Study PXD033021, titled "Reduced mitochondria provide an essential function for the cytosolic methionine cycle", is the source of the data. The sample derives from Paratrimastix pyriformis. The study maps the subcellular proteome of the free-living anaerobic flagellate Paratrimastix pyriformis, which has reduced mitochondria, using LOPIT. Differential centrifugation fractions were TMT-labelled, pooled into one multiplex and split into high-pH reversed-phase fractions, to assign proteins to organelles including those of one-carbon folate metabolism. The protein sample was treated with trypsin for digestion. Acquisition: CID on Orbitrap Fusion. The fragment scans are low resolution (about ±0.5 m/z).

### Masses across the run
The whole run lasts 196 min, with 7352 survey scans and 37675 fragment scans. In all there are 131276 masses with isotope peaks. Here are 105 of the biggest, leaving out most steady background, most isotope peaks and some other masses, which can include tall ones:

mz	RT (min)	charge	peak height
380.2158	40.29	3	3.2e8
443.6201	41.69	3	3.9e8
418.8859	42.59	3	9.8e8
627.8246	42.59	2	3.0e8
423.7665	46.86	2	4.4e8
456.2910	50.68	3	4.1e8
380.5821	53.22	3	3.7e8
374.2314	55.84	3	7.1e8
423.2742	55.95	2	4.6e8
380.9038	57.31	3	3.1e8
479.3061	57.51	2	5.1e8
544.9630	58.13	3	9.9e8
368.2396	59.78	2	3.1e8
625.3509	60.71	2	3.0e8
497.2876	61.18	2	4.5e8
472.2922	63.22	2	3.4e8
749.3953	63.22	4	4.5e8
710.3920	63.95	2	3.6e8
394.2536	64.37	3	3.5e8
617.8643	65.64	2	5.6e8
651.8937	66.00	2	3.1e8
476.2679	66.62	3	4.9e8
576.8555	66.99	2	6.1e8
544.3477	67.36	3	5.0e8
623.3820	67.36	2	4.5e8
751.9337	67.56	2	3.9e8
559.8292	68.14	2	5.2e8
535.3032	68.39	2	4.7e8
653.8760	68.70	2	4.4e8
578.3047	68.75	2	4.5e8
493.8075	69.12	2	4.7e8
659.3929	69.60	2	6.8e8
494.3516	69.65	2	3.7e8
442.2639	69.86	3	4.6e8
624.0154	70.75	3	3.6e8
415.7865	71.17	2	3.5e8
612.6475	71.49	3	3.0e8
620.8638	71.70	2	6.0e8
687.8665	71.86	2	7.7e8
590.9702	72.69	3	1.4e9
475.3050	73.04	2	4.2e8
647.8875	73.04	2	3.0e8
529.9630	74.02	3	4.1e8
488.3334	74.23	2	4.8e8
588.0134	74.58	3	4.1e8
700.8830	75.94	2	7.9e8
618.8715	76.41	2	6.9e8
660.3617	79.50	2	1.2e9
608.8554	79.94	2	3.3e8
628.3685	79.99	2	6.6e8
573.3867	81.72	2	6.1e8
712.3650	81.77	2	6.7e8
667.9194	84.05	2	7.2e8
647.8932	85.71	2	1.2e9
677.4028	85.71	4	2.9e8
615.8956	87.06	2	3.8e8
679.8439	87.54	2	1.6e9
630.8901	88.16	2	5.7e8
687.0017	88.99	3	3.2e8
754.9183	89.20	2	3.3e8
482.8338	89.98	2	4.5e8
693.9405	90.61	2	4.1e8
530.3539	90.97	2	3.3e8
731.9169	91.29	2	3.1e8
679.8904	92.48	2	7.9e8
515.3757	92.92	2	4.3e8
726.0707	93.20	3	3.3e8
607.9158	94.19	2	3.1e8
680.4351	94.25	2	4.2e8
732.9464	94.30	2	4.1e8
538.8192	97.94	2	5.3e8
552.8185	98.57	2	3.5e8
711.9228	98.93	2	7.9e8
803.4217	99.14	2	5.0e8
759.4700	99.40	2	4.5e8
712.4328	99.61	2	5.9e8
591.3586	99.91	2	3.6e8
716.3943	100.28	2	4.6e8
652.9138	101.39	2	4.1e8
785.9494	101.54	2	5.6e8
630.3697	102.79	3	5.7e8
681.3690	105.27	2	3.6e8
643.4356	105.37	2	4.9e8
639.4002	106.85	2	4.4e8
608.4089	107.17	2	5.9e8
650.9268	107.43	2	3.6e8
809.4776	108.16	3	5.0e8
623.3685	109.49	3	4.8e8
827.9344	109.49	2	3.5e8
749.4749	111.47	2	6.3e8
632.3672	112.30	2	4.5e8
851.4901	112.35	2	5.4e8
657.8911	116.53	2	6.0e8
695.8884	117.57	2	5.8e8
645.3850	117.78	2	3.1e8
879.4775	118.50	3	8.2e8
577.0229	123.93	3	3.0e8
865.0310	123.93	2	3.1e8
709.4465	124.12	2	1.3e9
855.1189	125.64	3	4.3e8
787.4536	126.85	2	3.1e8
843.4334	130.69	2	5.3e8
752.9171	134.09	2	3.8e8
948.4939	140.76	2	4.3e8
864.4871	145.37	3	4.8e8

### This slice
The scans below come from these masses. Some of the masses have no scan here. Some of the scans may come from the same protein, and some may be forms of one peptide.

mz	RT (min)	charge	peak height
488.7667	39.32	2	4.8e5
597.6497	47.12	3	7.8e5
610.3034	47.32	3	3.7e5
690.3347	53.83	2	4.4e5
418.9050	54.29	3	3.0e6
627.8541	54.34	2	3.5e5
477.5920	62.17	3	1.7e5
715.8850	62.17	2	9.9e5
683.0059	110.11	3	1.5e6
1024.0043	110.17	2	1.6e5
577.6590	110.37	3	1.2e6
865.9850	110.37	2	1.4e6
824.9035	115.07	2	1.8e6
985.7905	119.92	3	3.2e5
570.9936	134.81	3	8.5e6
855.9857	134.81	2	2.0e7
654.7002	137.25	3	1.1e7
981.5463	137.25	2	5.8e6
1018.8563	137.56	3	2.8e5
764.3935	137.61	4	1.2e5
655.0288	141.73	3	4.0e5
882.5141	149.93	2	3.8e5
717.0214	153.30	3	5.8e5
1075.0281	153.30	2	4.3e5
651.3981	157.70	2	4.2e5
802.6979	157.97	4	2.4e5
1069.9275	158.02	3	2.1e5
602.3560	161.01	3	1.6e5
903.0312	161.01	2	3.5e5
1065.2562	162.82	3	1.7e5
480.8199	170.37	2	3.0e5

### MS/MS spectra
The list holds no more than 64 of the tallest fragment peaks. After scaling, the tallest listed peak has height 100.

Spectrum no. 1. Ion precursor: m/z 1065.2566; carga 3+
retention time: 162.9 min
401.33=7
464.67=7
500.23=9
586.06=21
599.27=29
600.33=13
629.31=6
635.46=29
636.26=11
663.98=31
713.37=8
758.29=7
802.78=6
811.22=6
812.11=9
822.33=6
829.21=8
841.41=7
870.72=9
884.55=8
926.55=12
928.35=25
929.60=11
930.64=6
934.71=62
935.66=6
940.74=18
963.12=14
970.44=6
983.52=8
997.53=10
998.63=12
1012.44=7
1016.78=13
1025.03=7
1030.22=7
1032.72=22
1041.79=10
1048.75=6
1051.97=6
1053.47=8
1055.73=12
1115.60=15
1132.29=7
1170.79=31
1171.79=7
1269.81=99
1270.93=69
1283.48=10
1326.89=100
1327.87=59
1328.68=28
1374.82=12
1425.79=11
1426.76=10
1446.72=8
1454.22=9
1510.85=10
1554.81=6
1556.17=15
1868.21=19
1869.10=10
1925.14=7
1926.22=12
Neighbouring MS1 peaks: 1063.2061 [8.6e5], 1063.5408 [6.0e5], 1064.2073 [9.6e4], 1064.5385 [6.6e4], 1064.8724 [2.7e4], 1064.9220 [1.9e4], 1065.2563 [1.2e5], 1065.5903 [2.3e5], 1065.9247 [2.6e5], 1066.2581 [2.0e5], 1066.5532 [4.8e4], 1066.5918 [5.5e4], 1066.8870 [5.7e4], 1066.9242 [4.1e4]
First choice: [+229.1629]-EASLQAVLEVPSSVEVPSSGQQLEVLLR
Assignment confidence: confident
From: Nuak2 protein (PAPYR_6908, A0ABQ8UFK6)
Explained peaks:
m/z 401.33: y(3)
m/z 629.31: y(5)
m/z 870.72: y(7)
m/z 998.63: y(8)
m/z 1055.73: y(9)
m/z 1326.89: y(12)
m/z 663.98: y(12)++
m/z 1425.79: y(13)
m/z 713.37: y(13)++
m/z 1554.81: y(14)
m/z 1925.14: y(18)
m/z 963.12: y(18)++
m/z 758.29: b(5)
m/z 1041.79: b(8)
m/z 1170.79: b(9)
m/z 586.06: b(9)++
m/z 1269.81: b(10)
m/z 635.46: b(10)++
m/z 1868.21: b(16)
m/z 934.71: b(16)++
m/z 983.52: b(17)++
m/z 1283.48: b(23)++
m/z 1454.22: b(26)++
m/z 500.23: y(4) or y(8)++
m/z 1171.79: b(9) isotope
m/z 1270.93: b(10) isotope
m/z 1327.87: y(12) isotope
m/z 1426.76: y(13) isotope
m/z 1869.10: b(16) isotope

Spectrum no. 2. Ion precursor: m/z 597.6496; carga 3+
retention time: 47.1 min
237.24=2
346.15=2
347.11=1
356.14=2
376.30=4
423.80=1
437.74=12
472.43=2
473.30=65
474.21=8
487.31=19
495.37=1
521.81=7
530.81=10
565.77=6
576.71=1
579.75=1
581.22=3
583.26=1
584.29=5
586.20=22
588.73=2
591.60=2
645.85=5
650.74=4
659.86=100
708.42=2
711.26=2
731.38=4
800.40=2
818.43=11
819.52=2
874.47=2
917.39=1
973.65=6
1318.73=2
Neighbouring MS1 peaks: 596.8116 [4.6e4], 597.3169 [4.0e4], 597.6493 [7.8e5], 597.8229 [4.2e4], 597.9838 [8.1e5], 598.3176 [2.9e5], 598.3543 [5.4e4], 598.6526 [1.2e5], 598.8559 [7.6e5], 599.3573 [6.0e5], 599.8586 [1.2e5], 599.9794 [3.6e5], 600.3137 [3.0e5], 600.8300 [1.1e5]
First choice: [+229.1629]-QHSEYVSEEPK[+229.1629]
Assignment confidence: confident
From: Vacuolar membrane protease (PAPYR_10129, A0ABQ8U994)
Explained peaks:
m/z 376.30: y(1)
m/z 473.30: y(2)
m/z 237.24: y(2)++
m/z 731.38: y(4)
m/z 818.43: y(5)
m/z 874.47: b(5)
m/z 437.74: b(5)++
m/z 973.65: b(6)
m/z 487.31: b(6)++
m/z 530.81: b(7)++
m/z 659.86: b(9)++
m/z 584.29: y(3)-H2O
m/z 521.81: b(7)-H2O++
m/z 586.20: b(8)-H2O++
m/z 650.74: b(9)-H2O++
m/z 474.21: y(2) isotope
m/z 819.52: y(5) isotope

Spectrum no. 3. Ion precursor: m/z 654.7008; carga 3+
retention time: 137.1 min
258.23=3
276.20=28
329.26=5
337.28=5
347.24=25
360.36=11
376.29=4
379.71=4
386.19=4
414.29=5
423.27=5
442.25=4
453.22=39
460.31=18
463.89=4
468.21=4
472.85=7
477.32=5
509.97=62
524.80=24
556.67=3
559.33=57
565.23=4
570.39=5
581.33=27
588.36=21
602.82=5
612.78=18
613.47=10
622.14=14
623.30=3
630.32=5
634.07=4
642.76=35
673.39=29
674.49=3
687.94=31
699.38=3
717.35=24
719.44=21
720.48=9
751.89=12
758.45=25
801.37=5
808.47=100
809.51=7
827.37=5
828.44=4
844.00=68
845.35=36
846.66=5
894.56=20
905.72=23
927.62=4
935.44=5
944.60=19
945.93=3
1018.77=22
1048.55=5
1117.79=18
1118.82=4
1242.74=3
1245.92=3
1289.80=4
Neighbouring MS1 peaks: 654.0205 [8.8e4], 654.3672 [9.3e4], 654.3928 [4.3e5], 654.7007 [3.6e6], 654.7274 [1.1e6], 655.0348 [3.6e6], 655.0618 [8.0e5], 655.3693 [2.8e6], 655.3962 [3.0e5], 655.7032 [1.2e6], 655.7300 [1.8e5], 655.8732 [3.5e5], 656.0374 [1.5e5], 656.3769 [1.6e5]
First choice: [+229.1629]-TDIAQFLVQEQLATR
Assignment confidence: confident
From: Translation initiation factor SUI1 family protein (PAPYR_11317, A0ABQ8U6V9)
Explained peaks:
m/z 276.20: y(2)
m/z 347.24: y(3)
m/z 460.31: y(4)
m/z 588.36: y(5)
m/z 717.35: y(6)
m/z 845.35: y(7)
m/z 423.27: y(7)++
m/z 944.60: y(8)
m/z 472.85: y(8)++
m/z 602.82: y(10)++
m/z 630.32: b(4)
m/z 758.45: b(5)
m/z 453.22: b(6)++
m/z 509.97: b(7)++
m/z 1117.79: b(8)
m/z 687.94: b(10)++
m/z 751.89: b(11)++
m/z 808.47: b(12)++
m/z 844.00: b(13)++
m/z 894.56: b(14)++
m/z 258.23: y(2)-H2O
m/z 329.26: y(3)-H2O
m/z 442.25: y(4)-H2O
m/z 570.39: y(5)-H2O
m/z 699.38: y(6)-H2O
m/z 414.29: y(7)-H2O++
m/z 463.89: y(8)-H2O++
m/z 559.33: b(3) or b(8)++
m/z 1118.82: b(8) isotope

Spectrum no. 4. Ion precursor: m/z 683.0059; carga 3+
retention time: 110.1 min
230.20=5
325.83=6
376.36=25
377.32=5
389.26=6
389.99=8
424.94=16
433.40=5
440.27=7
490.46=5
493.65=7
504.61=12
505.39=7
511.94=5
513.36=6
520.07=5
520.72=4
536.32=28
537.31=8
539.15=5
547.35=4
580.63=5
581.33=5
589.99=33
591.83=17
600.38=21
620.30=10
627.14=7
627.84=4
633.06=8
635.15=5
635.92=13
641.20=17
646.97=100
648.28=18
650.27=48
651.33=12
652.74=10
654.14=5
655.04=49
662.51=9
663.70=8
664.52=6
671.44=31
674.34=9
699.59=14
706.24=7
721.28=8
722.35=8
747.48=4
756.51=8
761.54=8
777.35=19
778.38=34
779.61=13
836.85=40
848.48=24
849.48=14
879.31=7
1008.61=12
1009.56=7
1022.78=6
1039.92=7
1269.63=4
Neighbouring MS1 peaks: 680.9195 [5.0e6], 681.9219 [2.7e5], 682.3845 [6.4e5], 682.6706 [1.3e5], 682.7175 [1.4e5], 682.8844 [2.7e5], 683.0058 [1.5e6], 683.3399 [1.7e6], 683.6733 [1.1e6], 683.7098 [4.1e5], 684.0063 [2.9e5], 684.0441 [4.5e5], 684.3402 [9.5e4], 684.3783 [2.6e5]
First choice: [+229.1629]-LFGMVAC[+57.0215]C[+57.0215]TGANC[+57.0215]K[+229.1629]
Assignment confidence: confident
From: Coenzyme A disulfide reductase (PAPYR_10563, A0ABQ8U5N0)
Explained peaks:
m/z 376.36: y(1)
m/z 536.32: y(2)
m/z 650.27: y(3)
m/z 325.83: y(3)++
m/z 721.28: y(4)
m/z 778.38: y(5)
m/z 389.99: y(5)++
m/z 879.31: y(6)
m/z 440.27: y(6)++
m/z 600.38: y(8)++
m/z 635.92: y(9)++
m/z 490.46: b(2)
m/z 547.35: b(3)
m/z 777.35: b(5)
m/z 848.48: b(6)
m/z 424.94: b(6)++
m/z 1008.61: b(7)
m/z 504.61: b(7)++
m/z 1269.63: b(9)
m/z 699.59: b(11)++
m/z 756.51: b(12)++
m/z 836.85: b(13)++
m/z 655.04: b(10)-H2O++
m/z 747.48: b(12)-H2O++
m/z 377.32: y(1) isotope
m/z 537.31: y(2) isotope
m/z 651.33: y(3) isotope
m/z 849.48: b(6) isotope
m/z 1009.56: b(7) isotope

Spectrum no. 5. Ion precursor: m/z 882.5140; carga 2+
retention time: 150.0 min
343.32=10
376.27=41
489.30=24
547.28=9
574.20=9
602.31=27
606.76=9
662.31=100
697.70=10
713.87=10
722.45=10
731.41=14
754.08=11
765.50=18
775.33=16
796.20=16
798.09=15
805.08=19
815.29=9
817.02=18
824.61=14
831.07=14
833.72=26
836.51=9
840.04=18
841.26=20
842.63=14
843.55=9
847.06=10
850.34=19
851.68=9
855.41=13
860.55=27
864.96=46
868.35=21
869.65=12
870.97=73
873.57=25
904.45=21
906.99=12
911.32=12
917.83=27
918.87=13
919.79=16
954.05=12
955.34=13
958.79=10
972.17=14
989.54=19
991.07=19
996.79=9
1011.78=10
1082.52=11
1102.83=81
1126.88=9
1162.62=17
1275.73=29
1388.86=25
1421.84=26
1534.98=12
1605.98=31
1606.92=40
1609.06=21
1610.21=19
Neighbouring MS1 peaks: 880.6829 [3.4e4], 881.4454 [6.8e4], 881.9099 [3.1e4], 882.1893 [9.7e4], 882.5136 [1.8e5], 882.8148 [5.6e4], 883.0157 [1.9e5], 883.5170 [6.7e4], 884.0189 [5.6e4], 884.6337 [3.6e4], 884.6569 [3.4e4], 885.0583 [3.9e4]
First choice: [+229.1629]-LGFDLEEELLK[+229.1629]
Assignment confidence: confident
From: Uncharacterized protein (PAPYR_1468, A0ABQ8UW69)
Explained peaks:
m/z 376.27: y(1)
m/z 489.30: y(2)
m/z 602.31: y(3)
m/z 731.41: y(4)
m/z 860.55: y(5)
m/z 989.54: y(6)
m/z 1102.83: y(7)
m/z 1421.84: y(10)
m/z 343.32: b(1)
m/z 547.28: b(3)
m/z 662.31: b(4)
m/z 775.33: b(5)
m/z 904.45: b(6)
m/z 1162.62: b(8)
m/z 1275.73: b(9)
m/z 1388.86: b(10)
m/z 873.57: precursor-H2O++

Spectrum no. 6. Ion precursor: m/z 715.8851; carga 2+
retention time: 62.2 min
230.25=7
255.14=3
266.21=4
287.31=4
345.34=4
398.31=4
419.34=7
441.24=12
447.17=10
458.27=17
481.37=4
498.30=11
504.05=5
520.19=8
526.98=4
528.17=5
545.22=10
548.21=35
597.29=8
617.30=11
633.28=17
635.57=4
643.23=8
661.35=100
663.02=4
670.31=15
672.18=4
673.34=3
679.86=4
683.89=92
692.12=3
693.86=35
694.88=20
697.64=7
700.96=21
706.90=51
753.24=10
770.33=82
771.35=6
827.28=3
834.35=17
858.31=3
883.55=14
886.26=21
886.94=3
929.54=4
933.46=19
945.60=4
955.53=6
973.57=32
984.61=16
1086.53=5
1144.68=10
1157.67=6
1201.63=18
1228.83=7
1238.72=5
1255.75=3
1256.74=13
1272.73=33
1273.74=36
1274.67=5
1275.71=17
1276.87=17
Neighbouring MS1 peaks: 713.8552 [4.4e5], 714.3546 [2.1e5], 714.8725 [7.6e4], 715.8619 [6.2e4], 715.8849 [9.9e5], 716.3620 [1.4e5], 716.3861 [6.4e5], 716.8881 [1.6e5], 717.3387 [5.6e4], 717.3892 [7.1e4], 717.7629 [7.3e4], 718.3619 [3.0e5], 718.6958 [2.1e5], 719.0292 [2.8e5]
First choice: [+229.1629]-GC[+57.0215]TLPQSPSVR
Assignment confidence: confident
From: Uncharacterized protein (PAPYR_2476, A0ABQ8UPE3)
Explained peaks:
m/z 458.27: y(4)
m/z 545.22: y(5)
m/z 770.33: y(7)
m/z 883.55: y(8)
m/z 984.61: y(9)
m/z 1144.68: y(10)
m/z 287.31: b(1)
m/z 447.17: b(2)
m/z 548.21: b(3)
m/z 661.35: b(4)
m/z 886.26: b(6)
m/z 973.57: b(7)
m/z 1157.67: b(9)
m/z 1256.74: b(10)
m/z 441.24: y(4)-NH3
m/z 528.17: y(5)-NH3
m/z 643.23: b(4)-H2O
m/z 955.53: b(7)-H2O
m/z 1238.72: b(10)-H2O
m/z 419.34: a(2)
m/z 520.19: a(3)
m/z 633.28: a(4)
m/z 945.60: a(7)
m/z 706.90: precursor-H2O++
m/z 771.35: y(7) isotope

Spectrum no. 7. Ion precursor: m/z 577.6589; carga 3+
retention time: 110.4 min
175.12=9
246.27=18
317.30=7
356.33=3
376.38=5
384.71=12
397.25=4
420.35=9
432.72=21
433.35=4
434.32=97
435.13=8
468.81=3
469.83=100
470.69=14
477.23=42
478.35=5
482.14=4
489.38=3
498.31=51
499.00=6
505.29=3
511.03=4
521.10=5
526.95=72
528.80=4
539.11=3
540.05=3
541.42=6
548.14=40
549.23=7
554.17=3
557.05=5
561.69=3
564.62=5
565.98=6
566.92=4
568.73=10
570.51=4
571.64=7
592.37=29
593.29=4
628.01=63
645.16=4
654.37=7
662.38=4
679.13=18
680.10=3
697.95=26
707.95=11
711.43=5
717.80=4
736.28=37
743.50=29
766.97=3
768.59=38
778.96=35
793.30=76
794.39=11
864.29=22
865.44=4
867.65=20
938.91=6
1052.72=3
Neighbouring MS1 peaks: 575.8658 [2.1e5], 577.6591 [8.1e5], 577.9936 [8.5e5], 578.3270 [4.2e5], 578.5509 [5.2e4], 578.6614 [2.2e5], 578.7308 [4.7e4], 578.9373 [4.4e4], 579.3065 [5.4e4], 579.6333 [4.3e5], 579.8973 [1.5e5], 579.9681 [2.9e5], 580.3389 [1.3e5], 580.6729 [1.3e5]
First choice: [+229.1629]-VVIIGGVAGGMAC[+57.0215]AAR
Assignment confidence: confident
From: Coenzyme A disulfide reductase (PAPYR_10563, A0ABQ8U5N0)
Explained peaks:
m/z 175.12: y(1)
m/z 246.27: y(2)
m/z 317.30: y(3)
m/z 477.23: y(4)
m/z 548.14: y(5)
m/z 679.13: y(6)
m/z 736.28: y(7)
m/z 793.30: y(8)
m/z 397.25: y(8)++
m/z 864.29: y(9)
m/z 432.72: y(9)++
m/z 482.14: y(10)++
m/z 541.42: b(3)
m/z 654.37: b(4)
m/z 711.43: b(5)
m/z 768.59: b(6)
m/z 384.71: b(6)++
m/z 867.65: b(7)
m/z 434.32: b(7)++
m/z 469.83: b(8)++
m/z 498.31: b(9)++
m/z 1052.72: b(10)
m/z 526.95: b(10)++
m/z 592.37: b(11)++
m/z 628.01: b(12)++
m/z 707.95: b(13)++
m/z 743.50: b(14)++
m/z 778.96: b(15)++
m/z 478.35: y(4) isotope
m/z 549.23: y(5) isotope
m/z 680.10: y(6) isotope
m/z 794.39: y(8) isotope
m/z 865.44: y(9) isotope

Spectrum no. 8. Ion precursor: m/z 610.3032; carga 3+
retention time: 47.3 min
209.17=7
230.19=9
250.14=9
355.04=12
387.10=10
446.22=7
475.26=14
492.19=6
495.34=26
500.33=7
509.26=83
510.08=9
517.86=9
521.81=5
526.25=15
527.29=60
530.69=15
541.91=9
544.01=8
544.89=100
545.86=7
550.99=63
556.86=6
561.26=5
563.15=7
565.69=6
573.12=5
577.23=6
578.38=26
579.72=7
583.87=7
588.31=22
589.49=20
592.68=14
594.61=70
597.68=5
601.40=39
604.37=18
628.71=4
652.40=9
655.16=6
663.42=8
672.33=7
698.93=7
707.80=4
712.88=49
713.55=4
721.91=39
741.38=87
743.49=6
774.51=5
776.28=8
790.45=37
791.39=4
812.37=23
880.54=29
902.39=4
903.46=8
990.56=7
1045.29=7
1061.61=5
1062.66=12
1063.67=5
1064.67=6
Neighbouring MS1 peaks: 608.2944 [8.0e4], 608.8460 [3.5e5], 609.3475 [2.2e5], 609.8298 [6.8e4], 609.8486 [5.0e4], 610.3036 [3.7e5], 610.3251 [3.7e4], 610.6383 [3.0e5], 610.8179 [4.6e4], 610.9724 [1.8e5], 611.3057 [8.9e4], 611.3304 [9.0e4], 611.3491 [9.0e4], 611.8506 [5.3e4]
First choice: [+229.1629]-APQPAGEHAPASVHAC[+57.0215]
Assignment confidence: confident
From: Coenzyme A disulfide reductase (PAPYR_10563, A0ABQ8U5N0)
Explained peaks:
m/z 250.14: y(2)
m/z 387.10: y(3)
m/z 573.12: y(5)
m/z 741.38: y(7)
m/z 812.37: y(8)
m/z 475.26: y(9)++
m/z 652.40: y(13)++
m/z 526.25: b(3)
m/z 880.54: b(7)
m/z 509.26: b(8)++
m/z 544.89: b(9)++
m/z 672.33: b(12)++
m/z 721.91: b(13)++
m/z 790.45: b(14)++
m/z 527.29: b(14)+++
m/z 550.99: b(15)+++
m/z 530.69: y(10)-H2O++
m/z 712.88: b(13)-H2O++

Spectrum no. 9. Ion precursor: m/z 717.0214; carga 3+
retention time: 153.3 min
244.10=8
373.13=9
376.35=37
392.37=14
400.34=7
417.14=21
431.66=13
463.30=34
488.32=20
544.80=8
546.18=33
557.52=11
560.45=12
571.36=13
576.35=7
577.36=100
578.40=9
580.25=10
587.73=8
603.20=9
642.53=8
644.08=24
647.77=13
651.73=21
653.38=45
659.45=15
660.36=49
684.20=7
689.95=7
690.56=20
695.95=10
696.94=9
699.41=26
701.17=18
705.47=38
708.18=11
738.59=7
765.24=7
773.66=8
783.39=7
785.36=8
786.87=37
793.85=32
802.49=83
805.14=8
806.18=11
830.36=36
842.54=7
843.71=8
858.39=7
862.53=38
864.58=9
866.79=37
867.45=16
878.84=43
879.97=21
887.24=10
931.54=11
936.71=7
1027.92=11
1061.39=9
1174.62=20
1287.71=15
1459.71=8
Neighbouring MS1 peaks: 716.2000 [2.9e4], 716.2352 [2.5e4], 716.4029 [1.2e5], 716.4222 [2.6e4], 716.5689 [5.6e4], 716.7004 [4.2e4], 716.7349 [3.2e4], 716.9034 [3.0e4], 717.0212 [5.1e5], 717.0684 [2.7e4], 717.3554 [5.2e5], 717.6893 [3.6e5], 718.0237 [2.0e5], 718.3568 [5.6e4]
First choice: [+42.0106]-MNEEGQVC[+57.0215]ALLGDINSK[+229.1629]
Assignment confidence: confident
From: U3 small nucleolar ribonucleoprotein LCP5 (PAPYR_2227, A0ABQ8UT00)
Explained peaks:
m/z 376.35: y(1)
m/z 463.30: y(2)
m/z 577.36: y(3)
m/z 690.56: y(4)
m/z 862.53: y(6)
m/z 488.32: y(7)++
m/z 544.80: y(8)++
m/z 580.25: y(9)++
m/z 660.36: y(10)++
m/z 802.49: y(13)++
m/z 866.79: y(14)++
m/z 931.54: y(15)++
m/z 417.14: b(3)
m/z 546.18: b(4)
m/z 603.20: b(5)
m/z 830.36: b(7)
m/z 1061.39: b(9)
m/z 1174.62: b(10)
m/z 587.73: b(10)++
m/z 1287.71: b(11)
m/z 1459.71: b(13)
m/z 786.87: b(14)++
m/z 887.24: b(16)++
m/z 571.36: y(9)-H2O++
m/z 578.40: y(3) isotope

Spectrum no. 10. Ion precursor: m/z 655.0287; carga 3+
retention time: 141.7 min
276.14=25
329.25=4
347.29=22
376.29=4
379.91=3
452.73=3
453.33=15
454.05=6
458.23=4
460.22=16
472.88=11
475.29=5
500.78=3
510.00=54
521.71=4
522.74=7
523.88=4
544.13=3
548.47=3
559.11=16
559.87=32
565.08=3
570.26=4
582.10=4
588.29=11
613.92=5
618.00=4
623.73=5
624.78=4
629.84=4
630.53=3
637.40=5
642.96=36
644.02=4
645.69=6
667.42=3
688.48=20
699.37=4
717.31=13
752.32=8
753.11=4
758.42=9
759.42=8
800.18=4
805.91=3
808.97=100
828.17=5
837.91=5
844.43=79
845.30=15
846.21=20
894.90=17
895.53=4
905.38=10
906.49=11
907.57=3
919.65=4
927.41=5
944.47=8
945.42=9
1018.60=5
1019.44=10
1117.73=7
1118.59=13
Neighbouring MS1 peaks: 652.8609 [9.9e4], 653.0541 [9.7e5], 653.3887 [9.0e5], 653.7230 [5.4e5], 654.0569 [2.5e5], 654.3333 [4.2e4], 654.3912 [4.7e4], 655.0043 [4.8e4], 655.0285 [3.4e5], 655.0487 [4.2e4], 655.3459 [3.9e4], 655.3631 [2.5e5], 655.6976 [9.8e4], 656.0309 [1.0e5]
Against scan 3, this peptide measures about 0.98 Da heavier. The peaks in common include scan 3's b(14)++, y(2), y(3), y(4), y(5), y(6), y(8) and y(8)++.
First choice: [+229.1629]-TDIAQ[+0.9840]FLVQEQLATR
Assignment confidence: likely
Next best: [+229.1629]-TDIAQFLVQ[+0.9840]EQLATR, unlikely
The doubt is over which residue is modified.
From: Translation initiation factor SUI1 family protein (PAPYR_11317, A0ABQ8U6V9), if the peptide is right
Explained peaks, taking the likeliest candidate:
m/z 276.14: y(2)
m/z 347.29: y(3)
m/z 460.22: y(4)
m/z 588.29: y(5)
m/z 717.31: y(6)
m/z 944.47: y(8)
m/z 472.88: y(8)++
m/z 667.42: y(11)++
m/z 906.49: b(6)
m/z 1019.44: b(7)
m/z 510.00: b(7)++
m/z 1118.59: b(8)
m/z 559.87: b(8)++
m/z 688.48: b(10)++
m/z 752.32: b(11)++
m/z 808.97: b(12)++
m/z 844.43: b(13)++
m/z 894.90: b(14)++
m/z 570.26: y(5)-H2O
m/z 699.37: y(6)-H2O
m/z 927.41: y(8)-NH3
m/z 907.57: b(6) isotope

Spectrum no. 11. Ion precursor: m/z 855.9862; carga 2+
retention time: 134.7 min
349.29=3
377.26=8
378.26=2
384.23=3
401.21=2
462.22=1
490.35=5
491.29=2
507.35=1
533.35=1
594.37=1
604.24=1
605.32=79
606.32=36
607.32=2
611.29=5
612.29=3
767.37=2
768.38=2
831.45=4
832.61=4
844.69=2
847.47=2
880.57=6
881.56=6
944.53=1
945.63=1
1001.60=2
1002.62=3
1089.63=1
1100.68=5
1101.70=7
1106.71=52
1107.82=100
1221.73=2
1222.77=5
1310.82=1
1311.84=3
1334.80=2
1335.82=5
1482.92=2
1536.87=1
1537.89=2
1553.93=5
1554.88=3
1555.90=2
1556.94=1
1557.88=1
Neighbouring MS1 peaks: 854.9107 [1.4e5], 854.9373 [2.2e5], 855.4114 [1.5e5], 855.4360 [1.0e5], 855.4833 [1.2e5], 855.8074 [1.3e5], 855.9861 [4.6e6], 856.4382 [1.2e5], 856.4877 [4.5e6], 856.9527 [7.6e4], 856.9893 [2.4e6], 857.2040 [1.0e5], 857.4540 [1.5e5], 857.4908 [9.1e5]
First choice: [+229.1629]-FIDPELGVPLPER
Assignment confidence: confident
From: Phosphatidylserine synthase (PAPYR_789, A0ABQ8UYB4)
Explained peaks:
m/z 401.21: y(3)
m/z 611.29: y(5)
m/z 767.37: y(7)
m/z 880.57: y(8)
m/z 1106.71: y(10)
m/z 1221.73: y(11)
m/z 377.26: b(1)
m/z 490.35: b(2)
m/z 605.32: b(3)
m/z 831.45: b(5)
m/z 944.53: b(6)
m/z 1001.60: b(7)
m/z 1100.68: b(8)
m/z 1310.82: b(10)
m/z 1536.87: b(12)
m/z 349.29: a(1)
m/z 378.26: b(1) isotope
m/z 491.29: b(2) isotope
m/z 606.32: b(3) isotope
m/z 612.29: y(5) isotope

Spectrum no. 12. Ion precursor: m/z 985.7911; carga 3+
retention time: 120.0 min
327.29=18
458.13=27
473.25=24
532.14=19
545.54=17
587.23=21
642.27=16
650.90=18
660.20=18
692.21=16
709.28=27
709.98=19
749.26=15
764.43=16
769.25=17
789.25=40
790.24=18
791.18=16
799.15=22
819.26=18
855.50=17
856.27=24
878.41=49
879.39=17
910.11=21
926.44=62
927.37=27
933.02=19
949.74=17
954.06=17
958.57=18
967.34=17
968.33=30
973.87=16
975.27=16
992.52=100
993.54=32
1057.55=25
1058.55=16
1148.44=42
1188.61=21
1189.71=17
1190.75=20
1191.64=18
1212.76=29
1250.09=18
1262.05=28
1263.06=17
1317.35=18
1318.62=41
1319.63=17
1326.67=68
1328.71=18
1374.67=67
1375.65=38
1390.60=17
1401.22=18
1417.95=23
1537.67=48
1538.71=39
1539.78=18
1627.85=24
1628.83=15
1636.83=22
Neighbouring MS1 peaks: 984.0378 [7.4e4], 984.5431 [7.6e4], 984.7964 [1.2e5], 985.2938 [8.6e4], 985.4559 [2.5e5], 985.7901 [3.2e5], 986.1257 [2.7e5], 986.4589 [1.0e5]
First choice: not identified

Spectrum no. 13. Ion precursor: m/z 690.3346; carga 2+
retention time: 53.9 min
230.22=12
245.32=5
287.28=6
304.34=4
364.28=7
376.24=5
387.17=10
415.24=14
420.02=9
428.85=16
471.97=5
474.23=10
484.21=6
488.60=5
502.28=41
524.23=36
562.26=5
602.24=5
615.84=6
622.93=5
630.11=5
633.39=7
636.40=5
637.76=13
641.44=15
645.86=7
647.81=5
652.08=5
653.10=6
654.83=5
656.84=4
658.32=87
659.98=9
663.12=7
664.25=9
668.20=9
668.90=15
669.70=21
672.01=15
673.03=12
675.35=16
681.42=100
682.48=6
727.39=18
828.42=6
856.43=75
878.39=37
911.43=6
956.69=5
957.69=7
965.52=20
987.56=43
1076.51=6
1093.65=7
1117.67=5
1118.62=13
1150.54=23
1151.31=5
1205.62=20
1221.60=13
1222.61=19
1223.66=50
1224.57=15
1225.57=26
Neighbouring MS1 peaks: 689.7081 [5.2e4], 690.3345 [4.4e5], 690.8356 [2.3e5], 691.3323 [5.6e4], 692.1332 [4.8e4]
First choice: [+229.1629]-GQSPQEMMSR
Assignment confidence: confident
From: Ras-related protein Rab-14 (PAPYR_1082, A0ABQ8UUC0)
Explained peaks:
m/z 524.23: y(4)
m/z 878.39: y(7)
m/z 965.52: y(8)
m/z 287.28: b(1)
m/z 415.24: b(2)
m/z 502.28: b(3)
m/z 727.39: b(5)
m/z 856.43: b(6)
m/z 987.56: b(7)
m/z 1118.62: b(8)
m/z 1205.62: b(9)
m/z 376.24: y(3)-NH3
m/z 1076.51: y(9)-NH3
m/z 484.21: b(3)-H2O
m/z 387.17: a(2)
m/z 828.42: a(6)
m/z 474.23: a(3) or y(8)-H2O++
m/z 681.42: precursor-H2O++

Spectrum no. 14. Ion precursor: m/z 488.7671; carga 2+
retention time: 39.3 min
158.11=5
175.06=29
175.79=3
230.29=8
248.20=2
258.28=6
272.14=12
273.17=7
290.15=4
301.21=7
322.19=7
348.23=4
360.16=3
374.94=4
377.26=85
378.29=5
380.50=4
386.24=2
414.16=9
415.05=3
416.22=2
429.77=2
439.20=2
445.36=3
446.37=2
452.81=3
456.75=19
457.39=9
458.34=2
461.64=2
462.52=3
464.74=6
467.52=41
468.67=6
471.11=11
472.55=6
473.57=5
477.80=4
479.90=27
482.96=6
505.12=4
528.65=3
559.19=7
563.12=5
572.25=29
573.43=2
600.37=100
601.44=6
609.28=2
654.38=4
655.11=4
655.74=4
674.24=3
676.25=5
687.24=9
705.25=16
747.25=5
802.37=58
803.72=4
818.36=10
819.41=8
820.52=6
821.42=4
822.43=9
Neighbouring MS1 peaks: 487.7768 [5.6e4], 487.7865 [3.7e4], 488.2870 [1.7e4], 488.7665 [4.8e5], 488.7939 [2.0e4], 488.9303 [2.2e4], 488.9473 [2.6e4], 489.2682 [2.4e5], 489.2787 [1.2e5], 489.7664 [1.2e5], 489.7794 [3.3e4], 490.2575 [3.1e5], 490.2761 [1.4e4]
First choice: [+229.1629]-ALADSDR
Assignment confidence: possible
From: Vacuolar membrane protease (PAPYR_10129, A0ABQ8U994), if the peptide is right
Explained peaks:
m/z 175.06: y(1)
m/z 290.15: y(2)
m/z 377.26: y(3)
m/z 563.12: y(5)
m/z 676.25: y(6)
m/z 301.21: b(1)
m/z 414.16: b(2)
m/z 600.37: b(4)
m/z 687.24: b(5)
m/z 802.37: b(6)
m/z 158.11: y(1)-NH3
m/z 272.14: y(2)-H2O
m/z 360.16: y(3)-NH3
m/z 386.24: a(2)
m/z 457.39: a(3)
m/z 572.25: a(4)
m/z 479.90: precursor-H2O++
m/z 378.29: y(3) isotope
m/z 415.05: b(2) isotope
m/z 601.44: b(4) isotope

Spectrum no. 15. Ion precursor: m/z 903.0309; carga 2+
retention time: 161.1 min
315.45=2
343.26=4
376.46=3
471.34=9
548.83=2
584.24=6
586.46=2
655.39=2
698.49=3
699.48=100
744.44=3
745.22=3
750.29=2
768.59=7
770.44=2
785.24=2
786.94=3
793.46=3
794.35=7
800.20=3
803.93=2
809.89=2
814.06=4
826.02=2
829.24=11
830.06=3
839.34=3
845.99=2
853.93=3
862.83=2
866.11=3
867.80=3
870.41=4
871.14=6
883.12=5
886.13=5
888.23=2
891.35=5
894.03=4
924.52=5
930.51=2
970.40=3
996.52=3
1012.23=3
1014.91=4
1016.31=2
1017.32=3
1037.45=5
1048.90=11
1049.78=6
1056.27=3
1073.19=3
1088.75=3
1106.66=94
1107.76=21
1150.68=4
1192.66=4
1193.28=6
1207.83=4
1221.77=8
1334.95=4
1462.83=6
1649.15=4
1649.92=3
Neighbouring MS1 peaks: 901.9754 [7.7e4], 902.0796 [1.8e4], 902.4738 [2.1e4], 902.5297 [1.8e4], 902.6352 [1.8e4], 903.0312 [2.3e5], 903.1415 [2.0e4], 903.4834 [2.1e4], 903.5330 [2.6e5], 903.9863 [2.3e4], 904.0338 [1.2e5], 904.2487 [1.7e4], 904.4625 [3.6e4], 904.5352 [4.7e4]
First choice: [+229.1629]-LGALDPQIIGLYFR
Assignment confidence: confident
From: Nuak2 protein (PAPYR_6908, A0ABQ8UFK6)
Explained peaks:
m/z 655.39: y(5)
m/z 1106.66: y(9)
m/z 1221.77: y(10)
m/z 1334.95: y(11)
m/z 1462.83: y(13)
m/z 343.26: b(1)
m/z 471.34: b(3)
m/z 584.24: b(4)
m/z 699.48: b(5)
m/z 924.52: b(7)
m/z 1037.45: b(8)
m/z 1150.68: b(9)
m/z 1207.83: b(10)
m/z 894.03: precursor-H2O++
m/z 1107.76: y(9) isotope

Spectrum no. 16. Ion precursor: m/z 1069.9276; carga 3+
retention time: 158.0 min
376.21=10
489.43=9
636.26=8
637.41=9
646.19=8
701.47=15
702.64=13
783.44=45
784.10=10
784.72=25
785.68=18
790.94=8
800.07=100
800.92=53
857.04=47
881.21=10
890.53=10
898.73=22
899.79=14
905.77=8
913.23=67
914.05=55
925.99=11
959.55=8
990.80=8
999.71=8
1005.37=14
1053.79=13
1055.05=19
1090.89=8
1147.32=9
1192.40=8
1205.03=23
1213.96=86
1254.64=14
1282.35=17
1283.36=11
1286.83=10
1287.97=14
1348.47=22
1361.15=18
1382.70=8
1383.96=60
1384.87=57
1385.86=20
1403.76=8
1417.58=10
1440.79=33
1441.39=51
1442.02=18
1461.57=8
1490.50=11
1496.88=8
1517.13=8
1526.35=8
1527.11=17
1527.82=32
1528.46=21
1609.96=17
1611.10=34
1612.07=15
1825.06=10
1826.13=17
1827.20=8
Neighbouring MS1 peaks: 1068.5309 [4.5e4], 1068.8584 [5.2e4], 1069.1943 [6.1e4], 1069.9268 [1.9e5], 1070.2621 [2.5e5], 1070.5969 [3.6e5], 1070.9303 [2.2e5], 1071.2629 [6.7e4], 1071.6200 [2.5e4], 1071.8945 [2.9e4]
First choice: [+229.1629]-VSVGEAGSRPGLGSDLIPSSLTDFFLK[+229.1629]
Assignment confidence: probable
From: SAM-dependent methyltransferase (PAPYR_7326, A0ABQ8UFV0)
Explained peaks:
m/z 376.21: y(1)
m/z 489.43: y(2)
m/z 783.44: y(4)
m/z 898.73: y(5)
m/z 999.71: y(6)
m/z 1383.96: y(10)
m/z 1496.88: y(11)
m/z 1609.96: y(12)
m/z 1254.64: y(22)++
m/z 701.47: b(5)
m/z 800.07: b(15)++
m/z 1825.06: b(17)
m/z 913.23: b(17)++
m/z 1005.37: b(19)++
m/z 1286.83: y(9) or b(24)++
m/z 899.79: y(5) isotope
m/z 1384.87: y(10) isotope

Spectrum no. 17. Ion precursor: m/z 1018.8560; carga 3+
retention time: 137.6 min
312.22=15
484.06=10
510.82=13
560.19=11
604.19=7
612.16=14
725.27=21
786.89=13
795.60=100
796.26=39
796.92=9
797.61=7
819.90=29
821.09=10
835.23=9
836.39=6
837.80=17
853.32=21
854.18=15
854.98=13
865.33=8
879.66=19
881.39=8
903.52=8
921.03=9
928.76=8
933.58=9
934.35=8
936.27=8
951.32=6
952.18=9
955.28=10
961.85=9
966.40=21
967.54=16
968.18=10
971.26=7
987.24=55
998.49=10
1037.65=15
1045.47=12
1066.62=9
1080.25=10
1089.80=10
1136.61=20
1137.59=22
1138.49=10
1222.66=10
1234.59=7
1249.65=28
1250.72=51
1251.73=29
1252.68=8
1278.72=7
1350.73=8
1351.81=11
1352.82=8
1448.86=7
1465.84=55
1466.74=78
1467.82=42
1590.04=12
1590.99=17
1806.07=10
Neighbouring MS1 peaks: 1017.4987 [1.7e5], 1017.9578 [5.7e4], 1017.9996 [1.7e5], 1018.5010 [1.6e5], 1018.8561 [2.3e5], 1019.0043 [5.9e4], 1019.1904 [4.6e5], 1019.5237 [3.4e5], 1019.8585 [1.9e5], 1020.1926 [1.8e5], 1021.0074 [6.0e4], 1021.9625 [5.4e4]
First choice: [+229.1629]-LFNC[+57.0215]N[+0.9840]GTVITDPELGQVIQLQGDHR
Assignment confidence: probable
From: Translation initiation factor SUI1 family protein (PAPYR_11317, A0ABQ8U6V9)
Explained peaks:
m/z 312.22: y(2)
m/z 612.16: y(5)
m/z 725.27: y(6)
m/z 966.40: y(8)
m/z 1250.72: y(11)
m/z 1590.04: y(14)
m/z 795.60: y(14)++
m/z 1806.07: y(16)
m/z 903.52: y(16)++
m/z 604.19: b(3)
m/z 879.66: b(5)
m/z 1037.65: b(7)
m/z 1136.61: b(8)
m/z 1249.65: b(9)
m/z 1350.73: b(10)
m/z 1465.84: b(11)
m/z 1045.47: b(17)++
m/z 951.32: y(17)-H2O++
m/z 1448.86: b(11)-NH3
m/z 484.06: y(8)++ or y(4)
m/z 853.32: y(7) or y(15)++
m/z 967.54: y(8) isotope
m/z 1251.73: y(11) isotope

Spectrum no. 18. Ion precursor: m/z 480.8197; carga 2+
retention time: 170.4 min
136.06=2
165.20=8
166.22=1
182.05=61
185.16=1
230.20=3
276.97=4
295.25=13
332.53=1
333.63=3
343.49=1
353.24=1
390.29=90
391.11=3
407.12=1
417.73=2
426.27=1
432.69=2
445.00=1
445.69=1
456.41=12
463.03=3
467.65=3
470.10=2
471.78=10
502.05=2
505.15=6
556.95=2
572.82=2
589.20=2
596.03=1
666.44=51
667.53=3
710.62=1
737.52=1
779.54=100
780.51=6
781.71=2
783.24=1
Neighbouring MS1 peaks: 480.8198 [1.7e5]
First choice: no confident match

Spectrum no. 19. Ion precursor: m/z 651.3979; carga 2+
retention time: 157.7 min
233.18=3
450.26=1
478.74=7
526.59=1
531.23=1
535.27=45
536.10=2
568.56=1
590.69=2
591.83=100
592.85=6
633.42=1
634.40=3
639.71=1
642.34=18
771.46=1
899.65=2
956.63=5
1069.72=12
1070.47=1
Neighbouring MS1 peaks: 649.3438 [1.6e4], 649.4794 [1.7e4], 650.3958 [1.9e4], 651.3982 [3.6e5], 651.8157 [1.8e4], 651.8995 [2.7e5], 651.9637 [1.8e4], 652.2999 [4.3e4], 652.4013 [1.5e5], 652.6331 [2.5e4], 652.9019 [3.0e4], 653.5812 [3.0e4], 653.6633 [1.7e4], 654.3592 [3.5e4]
First choice: [+229.1629]-LTVDLGAGLIT
Assignment confidence: probable
From: Coenzyme A disulfide reductase (PAPYR_10563, A0ABQ8U5N0)
Explained peaks:
m/z 233.18: y(2)
m/z 771.46: b(5)
m/z 899.65: b(7)
m/z 956.63: b(8)
m/z 1069.72: b(9)
m/z 642.34: precursor-H2O++

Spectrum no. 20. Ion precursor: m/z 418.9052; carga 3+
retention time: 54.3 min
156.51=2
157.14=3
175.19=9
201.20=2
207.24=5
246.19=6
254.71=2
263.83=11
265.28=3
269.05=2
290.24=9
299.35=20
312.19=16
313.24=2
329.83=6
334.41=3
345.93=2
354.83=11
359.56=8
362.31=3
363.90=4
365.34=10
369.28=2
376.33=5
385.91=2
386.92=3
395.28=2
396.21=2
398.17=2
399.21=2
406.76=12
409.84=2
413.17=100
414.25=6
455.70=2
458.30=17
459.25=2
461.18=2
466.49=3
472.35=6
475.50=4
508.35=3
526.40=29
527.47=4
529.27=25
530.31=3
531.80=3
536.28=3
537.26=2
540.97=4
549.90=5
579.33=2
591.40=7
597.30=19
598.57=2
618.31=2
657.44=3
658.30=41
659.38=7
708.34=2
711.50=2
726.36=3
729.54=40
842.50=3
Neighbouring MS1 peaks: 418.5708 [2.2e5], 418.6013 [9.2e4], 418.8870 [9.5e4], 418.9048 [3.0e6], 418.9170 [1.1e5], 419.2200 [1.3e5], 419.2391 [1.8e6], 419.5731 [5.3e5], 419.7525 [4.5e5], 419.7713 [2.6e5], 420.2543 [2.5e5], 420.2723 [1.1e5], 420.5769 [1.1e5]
First choice: [+229.1629]-EVAEALTHR
Assignment confidence: confident
From: Coenzyme A disulfide reductase (PAPYR_10563, A0ABQ8U5N0)
Explained peaks:
m/z 175.19: y(1)
m/z 312.19: y(2)
m/z 526.40: y(4)
m/z 263.83: y(4)++
m/z 597.30: y(5)
m/z 299.35: y(5)++
m/z 726.36: y(6)
m/z 363.90: y(6)++
m/z 458.30: b(2)
m/z 529.27: b(3)
m/z 658.30: b(4)
m/z 729.54: b(5)
m/z 365.34: b(5)++
m/z 842.50: b(6)
m/z 540.97: b(8)++
m/z 395.28: y(3)-H2O
m/z 290.24: y(5)-H2O++
m/z 354.83: y(6)-H2O++
m/z 459.25: b(2) isotope
m/z 527.47: y(4) isotope
m/z 530.31: b(3) isotope
m/z 659.38: b(4) isotope

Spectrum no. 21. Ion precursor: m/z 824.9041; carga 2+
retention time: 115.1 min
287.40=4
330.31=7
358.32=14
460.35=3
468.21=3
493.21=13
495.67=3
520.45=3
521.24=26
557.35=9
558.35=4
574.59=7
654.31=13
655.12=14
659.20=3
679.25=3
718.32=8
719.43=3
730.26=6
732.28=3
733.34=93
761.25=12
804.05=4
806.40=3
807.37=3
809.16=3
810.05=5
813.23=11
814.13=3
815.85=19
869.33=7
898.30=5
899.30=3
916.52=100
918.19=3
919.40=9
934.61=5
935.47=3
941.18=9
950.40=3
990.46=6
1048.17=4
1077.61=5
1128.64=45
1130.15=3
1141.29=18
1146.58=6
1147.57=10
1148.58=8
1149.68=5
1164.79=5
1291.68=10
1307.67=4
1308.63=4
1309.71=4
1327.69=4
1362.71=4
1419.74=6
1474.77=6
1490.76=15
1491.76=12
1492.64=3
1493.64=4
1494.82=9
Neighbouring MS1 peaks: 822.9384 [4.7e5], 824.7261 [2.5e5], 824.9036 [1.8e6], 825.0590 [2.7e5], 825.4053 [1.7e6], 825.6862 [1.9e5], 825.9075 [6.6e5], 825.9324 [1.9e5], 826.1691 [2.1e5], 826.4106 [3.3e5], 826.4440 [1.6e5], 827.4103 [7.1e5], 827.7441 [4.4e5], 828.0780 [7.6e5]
First choice: [+229.1629]-GAYPDWASSYFR
Assignment confidence: confident
From: Vacuolar membrane protease (PAPYR_10129, A0ABQ8U994)
Explained peaks:
m/z 916.52: y(7)
m/z 1128.64: y(9)
m/z 1291.68: y(10)
m/z 1362.71: y(11)
m/z 287.40: b(1)
m/z 358.32: b(2)
m/z 521.24: b(3)
m/z 733.34: b(5)
m/z 919.40: b(6)
m/z 990.46: b(7)
m/z 1077.61: b(8)
m/z 1327.69: b(10)
m/z 1474.77: b(11)
m/z 468.21: y(3)-NH3
m/z 1146.58: b(9)-H2O
m/z 1147.57: b(9)-NH3
m/z 330.31: a(2)
m/z 815.85: precursor-H2O++
m/z 1148.58: b(9)-NH3 isotope

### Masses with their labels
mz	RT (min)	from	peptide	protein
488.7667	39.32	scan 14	[+229.1629]-ALADSDR (uncertain)	Vacuolar membrane protease (A0ABQ8U994), if the peptide is right
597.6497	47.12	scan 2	[+229.1629]-QHSEYVSEEPK[+229.1629]	Vacuolar membrane protease (A0ABQ8U994)
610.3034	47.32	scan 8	[+229.1629]-APQPAGEHAPASVHAC[+57.0215]	Coenzyme A disulfide reductase (A0ABQ8U5N0)
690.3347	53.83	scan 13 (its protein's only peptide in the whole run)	[+229.1629]-GQSPQEMMSR	Ras-related protein Rab-14 (A0ABQ8UUC0) (rests on one peptide)
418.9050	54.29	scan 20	[+229.1629]-EVAEALTHR	Coenzyme A disulfide reductase (A0ABQ8U5N0)
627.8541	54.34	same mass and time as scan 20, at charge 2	[+229.1629]-EVAEALTHR	Coenzyme A disulfide reductase (A0ABQ8U5N0)
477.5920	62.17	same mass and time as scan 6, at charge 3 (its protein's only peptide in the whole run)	[+229.1629]-GC[+57.0215]TLPQSPSVR	Uncharacterized protein (A0ABQ8UPE3) (rests on one peptide)
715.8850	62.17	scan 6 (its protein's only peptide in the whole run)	[+229.1629]-GC[+57.0215]TLPQSPSVR	Uncharacterized protein (A0ABQ8UPE3) (rests on one peptide)
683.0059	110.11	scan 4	[+229.1629]-LFGMVAC[+57.0215]C[+57.0215]TGANC[+57.0215]K[+229.1629]	Coenzyme A disulfide reductase (A0ABQ8U5N0)
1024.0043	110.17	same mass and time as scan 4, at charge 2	[+229.1629]-LFGMVAC[+57.0215]C[+57.0215]TGANC[+57.0215]K[+229.1629]	Coenzyme A disulfide reductase (A0ABQ8U5N0)
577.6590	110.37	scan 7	[+229.1629]-VVIIGGVAGGMAC[+57.0215]AAR	Coenzyme A disulfide reductase (A0ABQ8U5N0)
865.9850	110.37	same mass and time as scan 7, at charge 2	[+229.1629]-VVIIGGVAGGMAC[+57.0215]AAR	Coenzyme A disulfide reductase (A0ABQ8U5N0)
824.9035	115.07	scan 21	[+229.1629]-GAYPDWASSYFR	Vacuolar membrane protease (A0ABQ8U994)
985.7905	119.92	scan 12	not assigned	-
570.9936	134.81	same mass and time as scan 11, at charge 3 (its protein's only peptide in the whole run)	[+229.1629]-FIDPELGVPLPER	Phosphatidylserine synthase (A0ABQ8UYB4) (rests on one peptide)
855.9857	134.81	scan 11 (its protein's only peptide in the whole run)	[+229.1629]-FIDPELGVPLPER	Phosphatidylserine synthase (A0ABQ8UYB4) (rests on one peptide)
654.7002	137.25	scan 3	[+229.1629]-TDIAQFLVQEQLATR	Translation initiation factor SUI1 family protein (A0ABQ8U6V9)
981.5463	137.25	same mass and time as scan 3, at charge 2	[+229.1629]-TDIAQFLVQEQLATR	Translation initiation factor SUI1 family protein (A0ABQ8U6V9)
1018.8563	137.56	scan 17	[+229.1629]-LFNC[+57.0215]N[+0.9840]GTVITDPELGQVIQLQGDHR	Translation initiation factor SUI1 family protein (A0ABQ8U6V9)
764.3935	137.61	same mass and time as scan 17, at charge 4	[+229.1629]-LFNC[+57.0215]N[+0.9840]GTVITDPELGQVIQLQGDHR	Translation initiation factor SUI1 family protein (A0ABQ8U6V9)
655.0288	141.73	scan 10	[+229.1629]-TDIAQ[+0.9840]FLVQEQLATR (uncertain)	Translation initiation factor SUI1 family protein (A0ABQ8U6V9), if the peptide is right
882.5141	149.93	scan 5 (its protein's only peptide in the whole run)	[+229.1629]-LGFDLEEELLK[+229.1629]	Uncharacterized protein (A0ABQ8UW69) (rests on one peptide)
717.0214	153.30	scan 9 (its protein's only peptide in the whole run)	[+42.0106]-MNEEGQVC[+57.0215]ALLGDINSK[+229.1629]	U3 small nucleolar ribonucleoprotein LCP5 (A0ABQ8UT00) (rests on one peptide)
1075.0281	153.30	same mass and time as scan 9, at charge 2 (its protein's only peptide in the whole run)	[+42.0106]-MNEEGQVC[+57.0215]ALLGDINSK[+229.1629]	U3 small nucleolar ribonucleoprotein LCP5 (A0ABQ8UT00) (rests on one peptide)
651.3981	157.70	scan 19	[+229.1629]-LTVDLGAGLIT	Coenzyme A disulfide reductase (A0ABQ8U5N0)
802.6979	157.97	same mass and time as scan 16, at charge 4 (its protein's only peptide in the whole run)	[+229.1629]-VSVGEAGSRPGLGSDLIPSSLTDFFLK[+229.1629]	SAM-dependent methyltransferase (A0ABQ8UFV0) (rests on one peptide)
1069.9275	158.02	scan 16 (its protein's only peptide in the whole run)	[+229.1629]-VSVGEAGSRPGLGSDLIPSSLTDFFLK[+229.1629]	SAM-dependent methyltransferase (A0ABQ8UFV0) (rests on one peptide)
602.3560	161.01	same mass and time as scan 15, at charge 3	[+229.1629]-LGALDPQIIGLYFR	Nuak2 protein (A0ABQ8UFK6)
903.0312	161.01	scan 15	[+229.1629]-LGALDPQIIGLYFR	Nuak2 protein (A0ABQ8UFK6)
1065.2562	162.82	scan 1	[+229.1629]-EASLQAVLEVPSSVEVPSSGQQLEVLLR	Nuak2 protein (A0ABQ8UFK6)
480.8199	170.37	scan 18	not assigned	-

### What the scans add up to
- Scans 1 and 15: 2 peptides of Nuak2 protein (PAPYR_6908, A0ABQ8UFK6). These scans cover residues 100-113 and 376-403 of its 449 residues.
- Scans 2 and 21: 2 peptides of Vacuolar membrane protease (PAPYR_10129, A0ABQ8U994). These scans cover residues 12-22 and 956-967 of its 984 residues. Scan 14 may belong here too.
- Scans 3 and 17: 2 peptides of Translation initiation factor SUI1 family protein (PAPYR_11317, A0ABQ8U6V9). These scans cover residues 99-138 of its 146 residues. Scan 10 may belong here too.
- Scans 4, 7, 8, 19 and 20: 5 peptides of Coenzyme A disulfide reductase (PAPYR_10563, A0ABQ8U5N0). These scans cover residues 8-23, 167-175, 286-296, 395-408 and 617-632 of its 647 residues.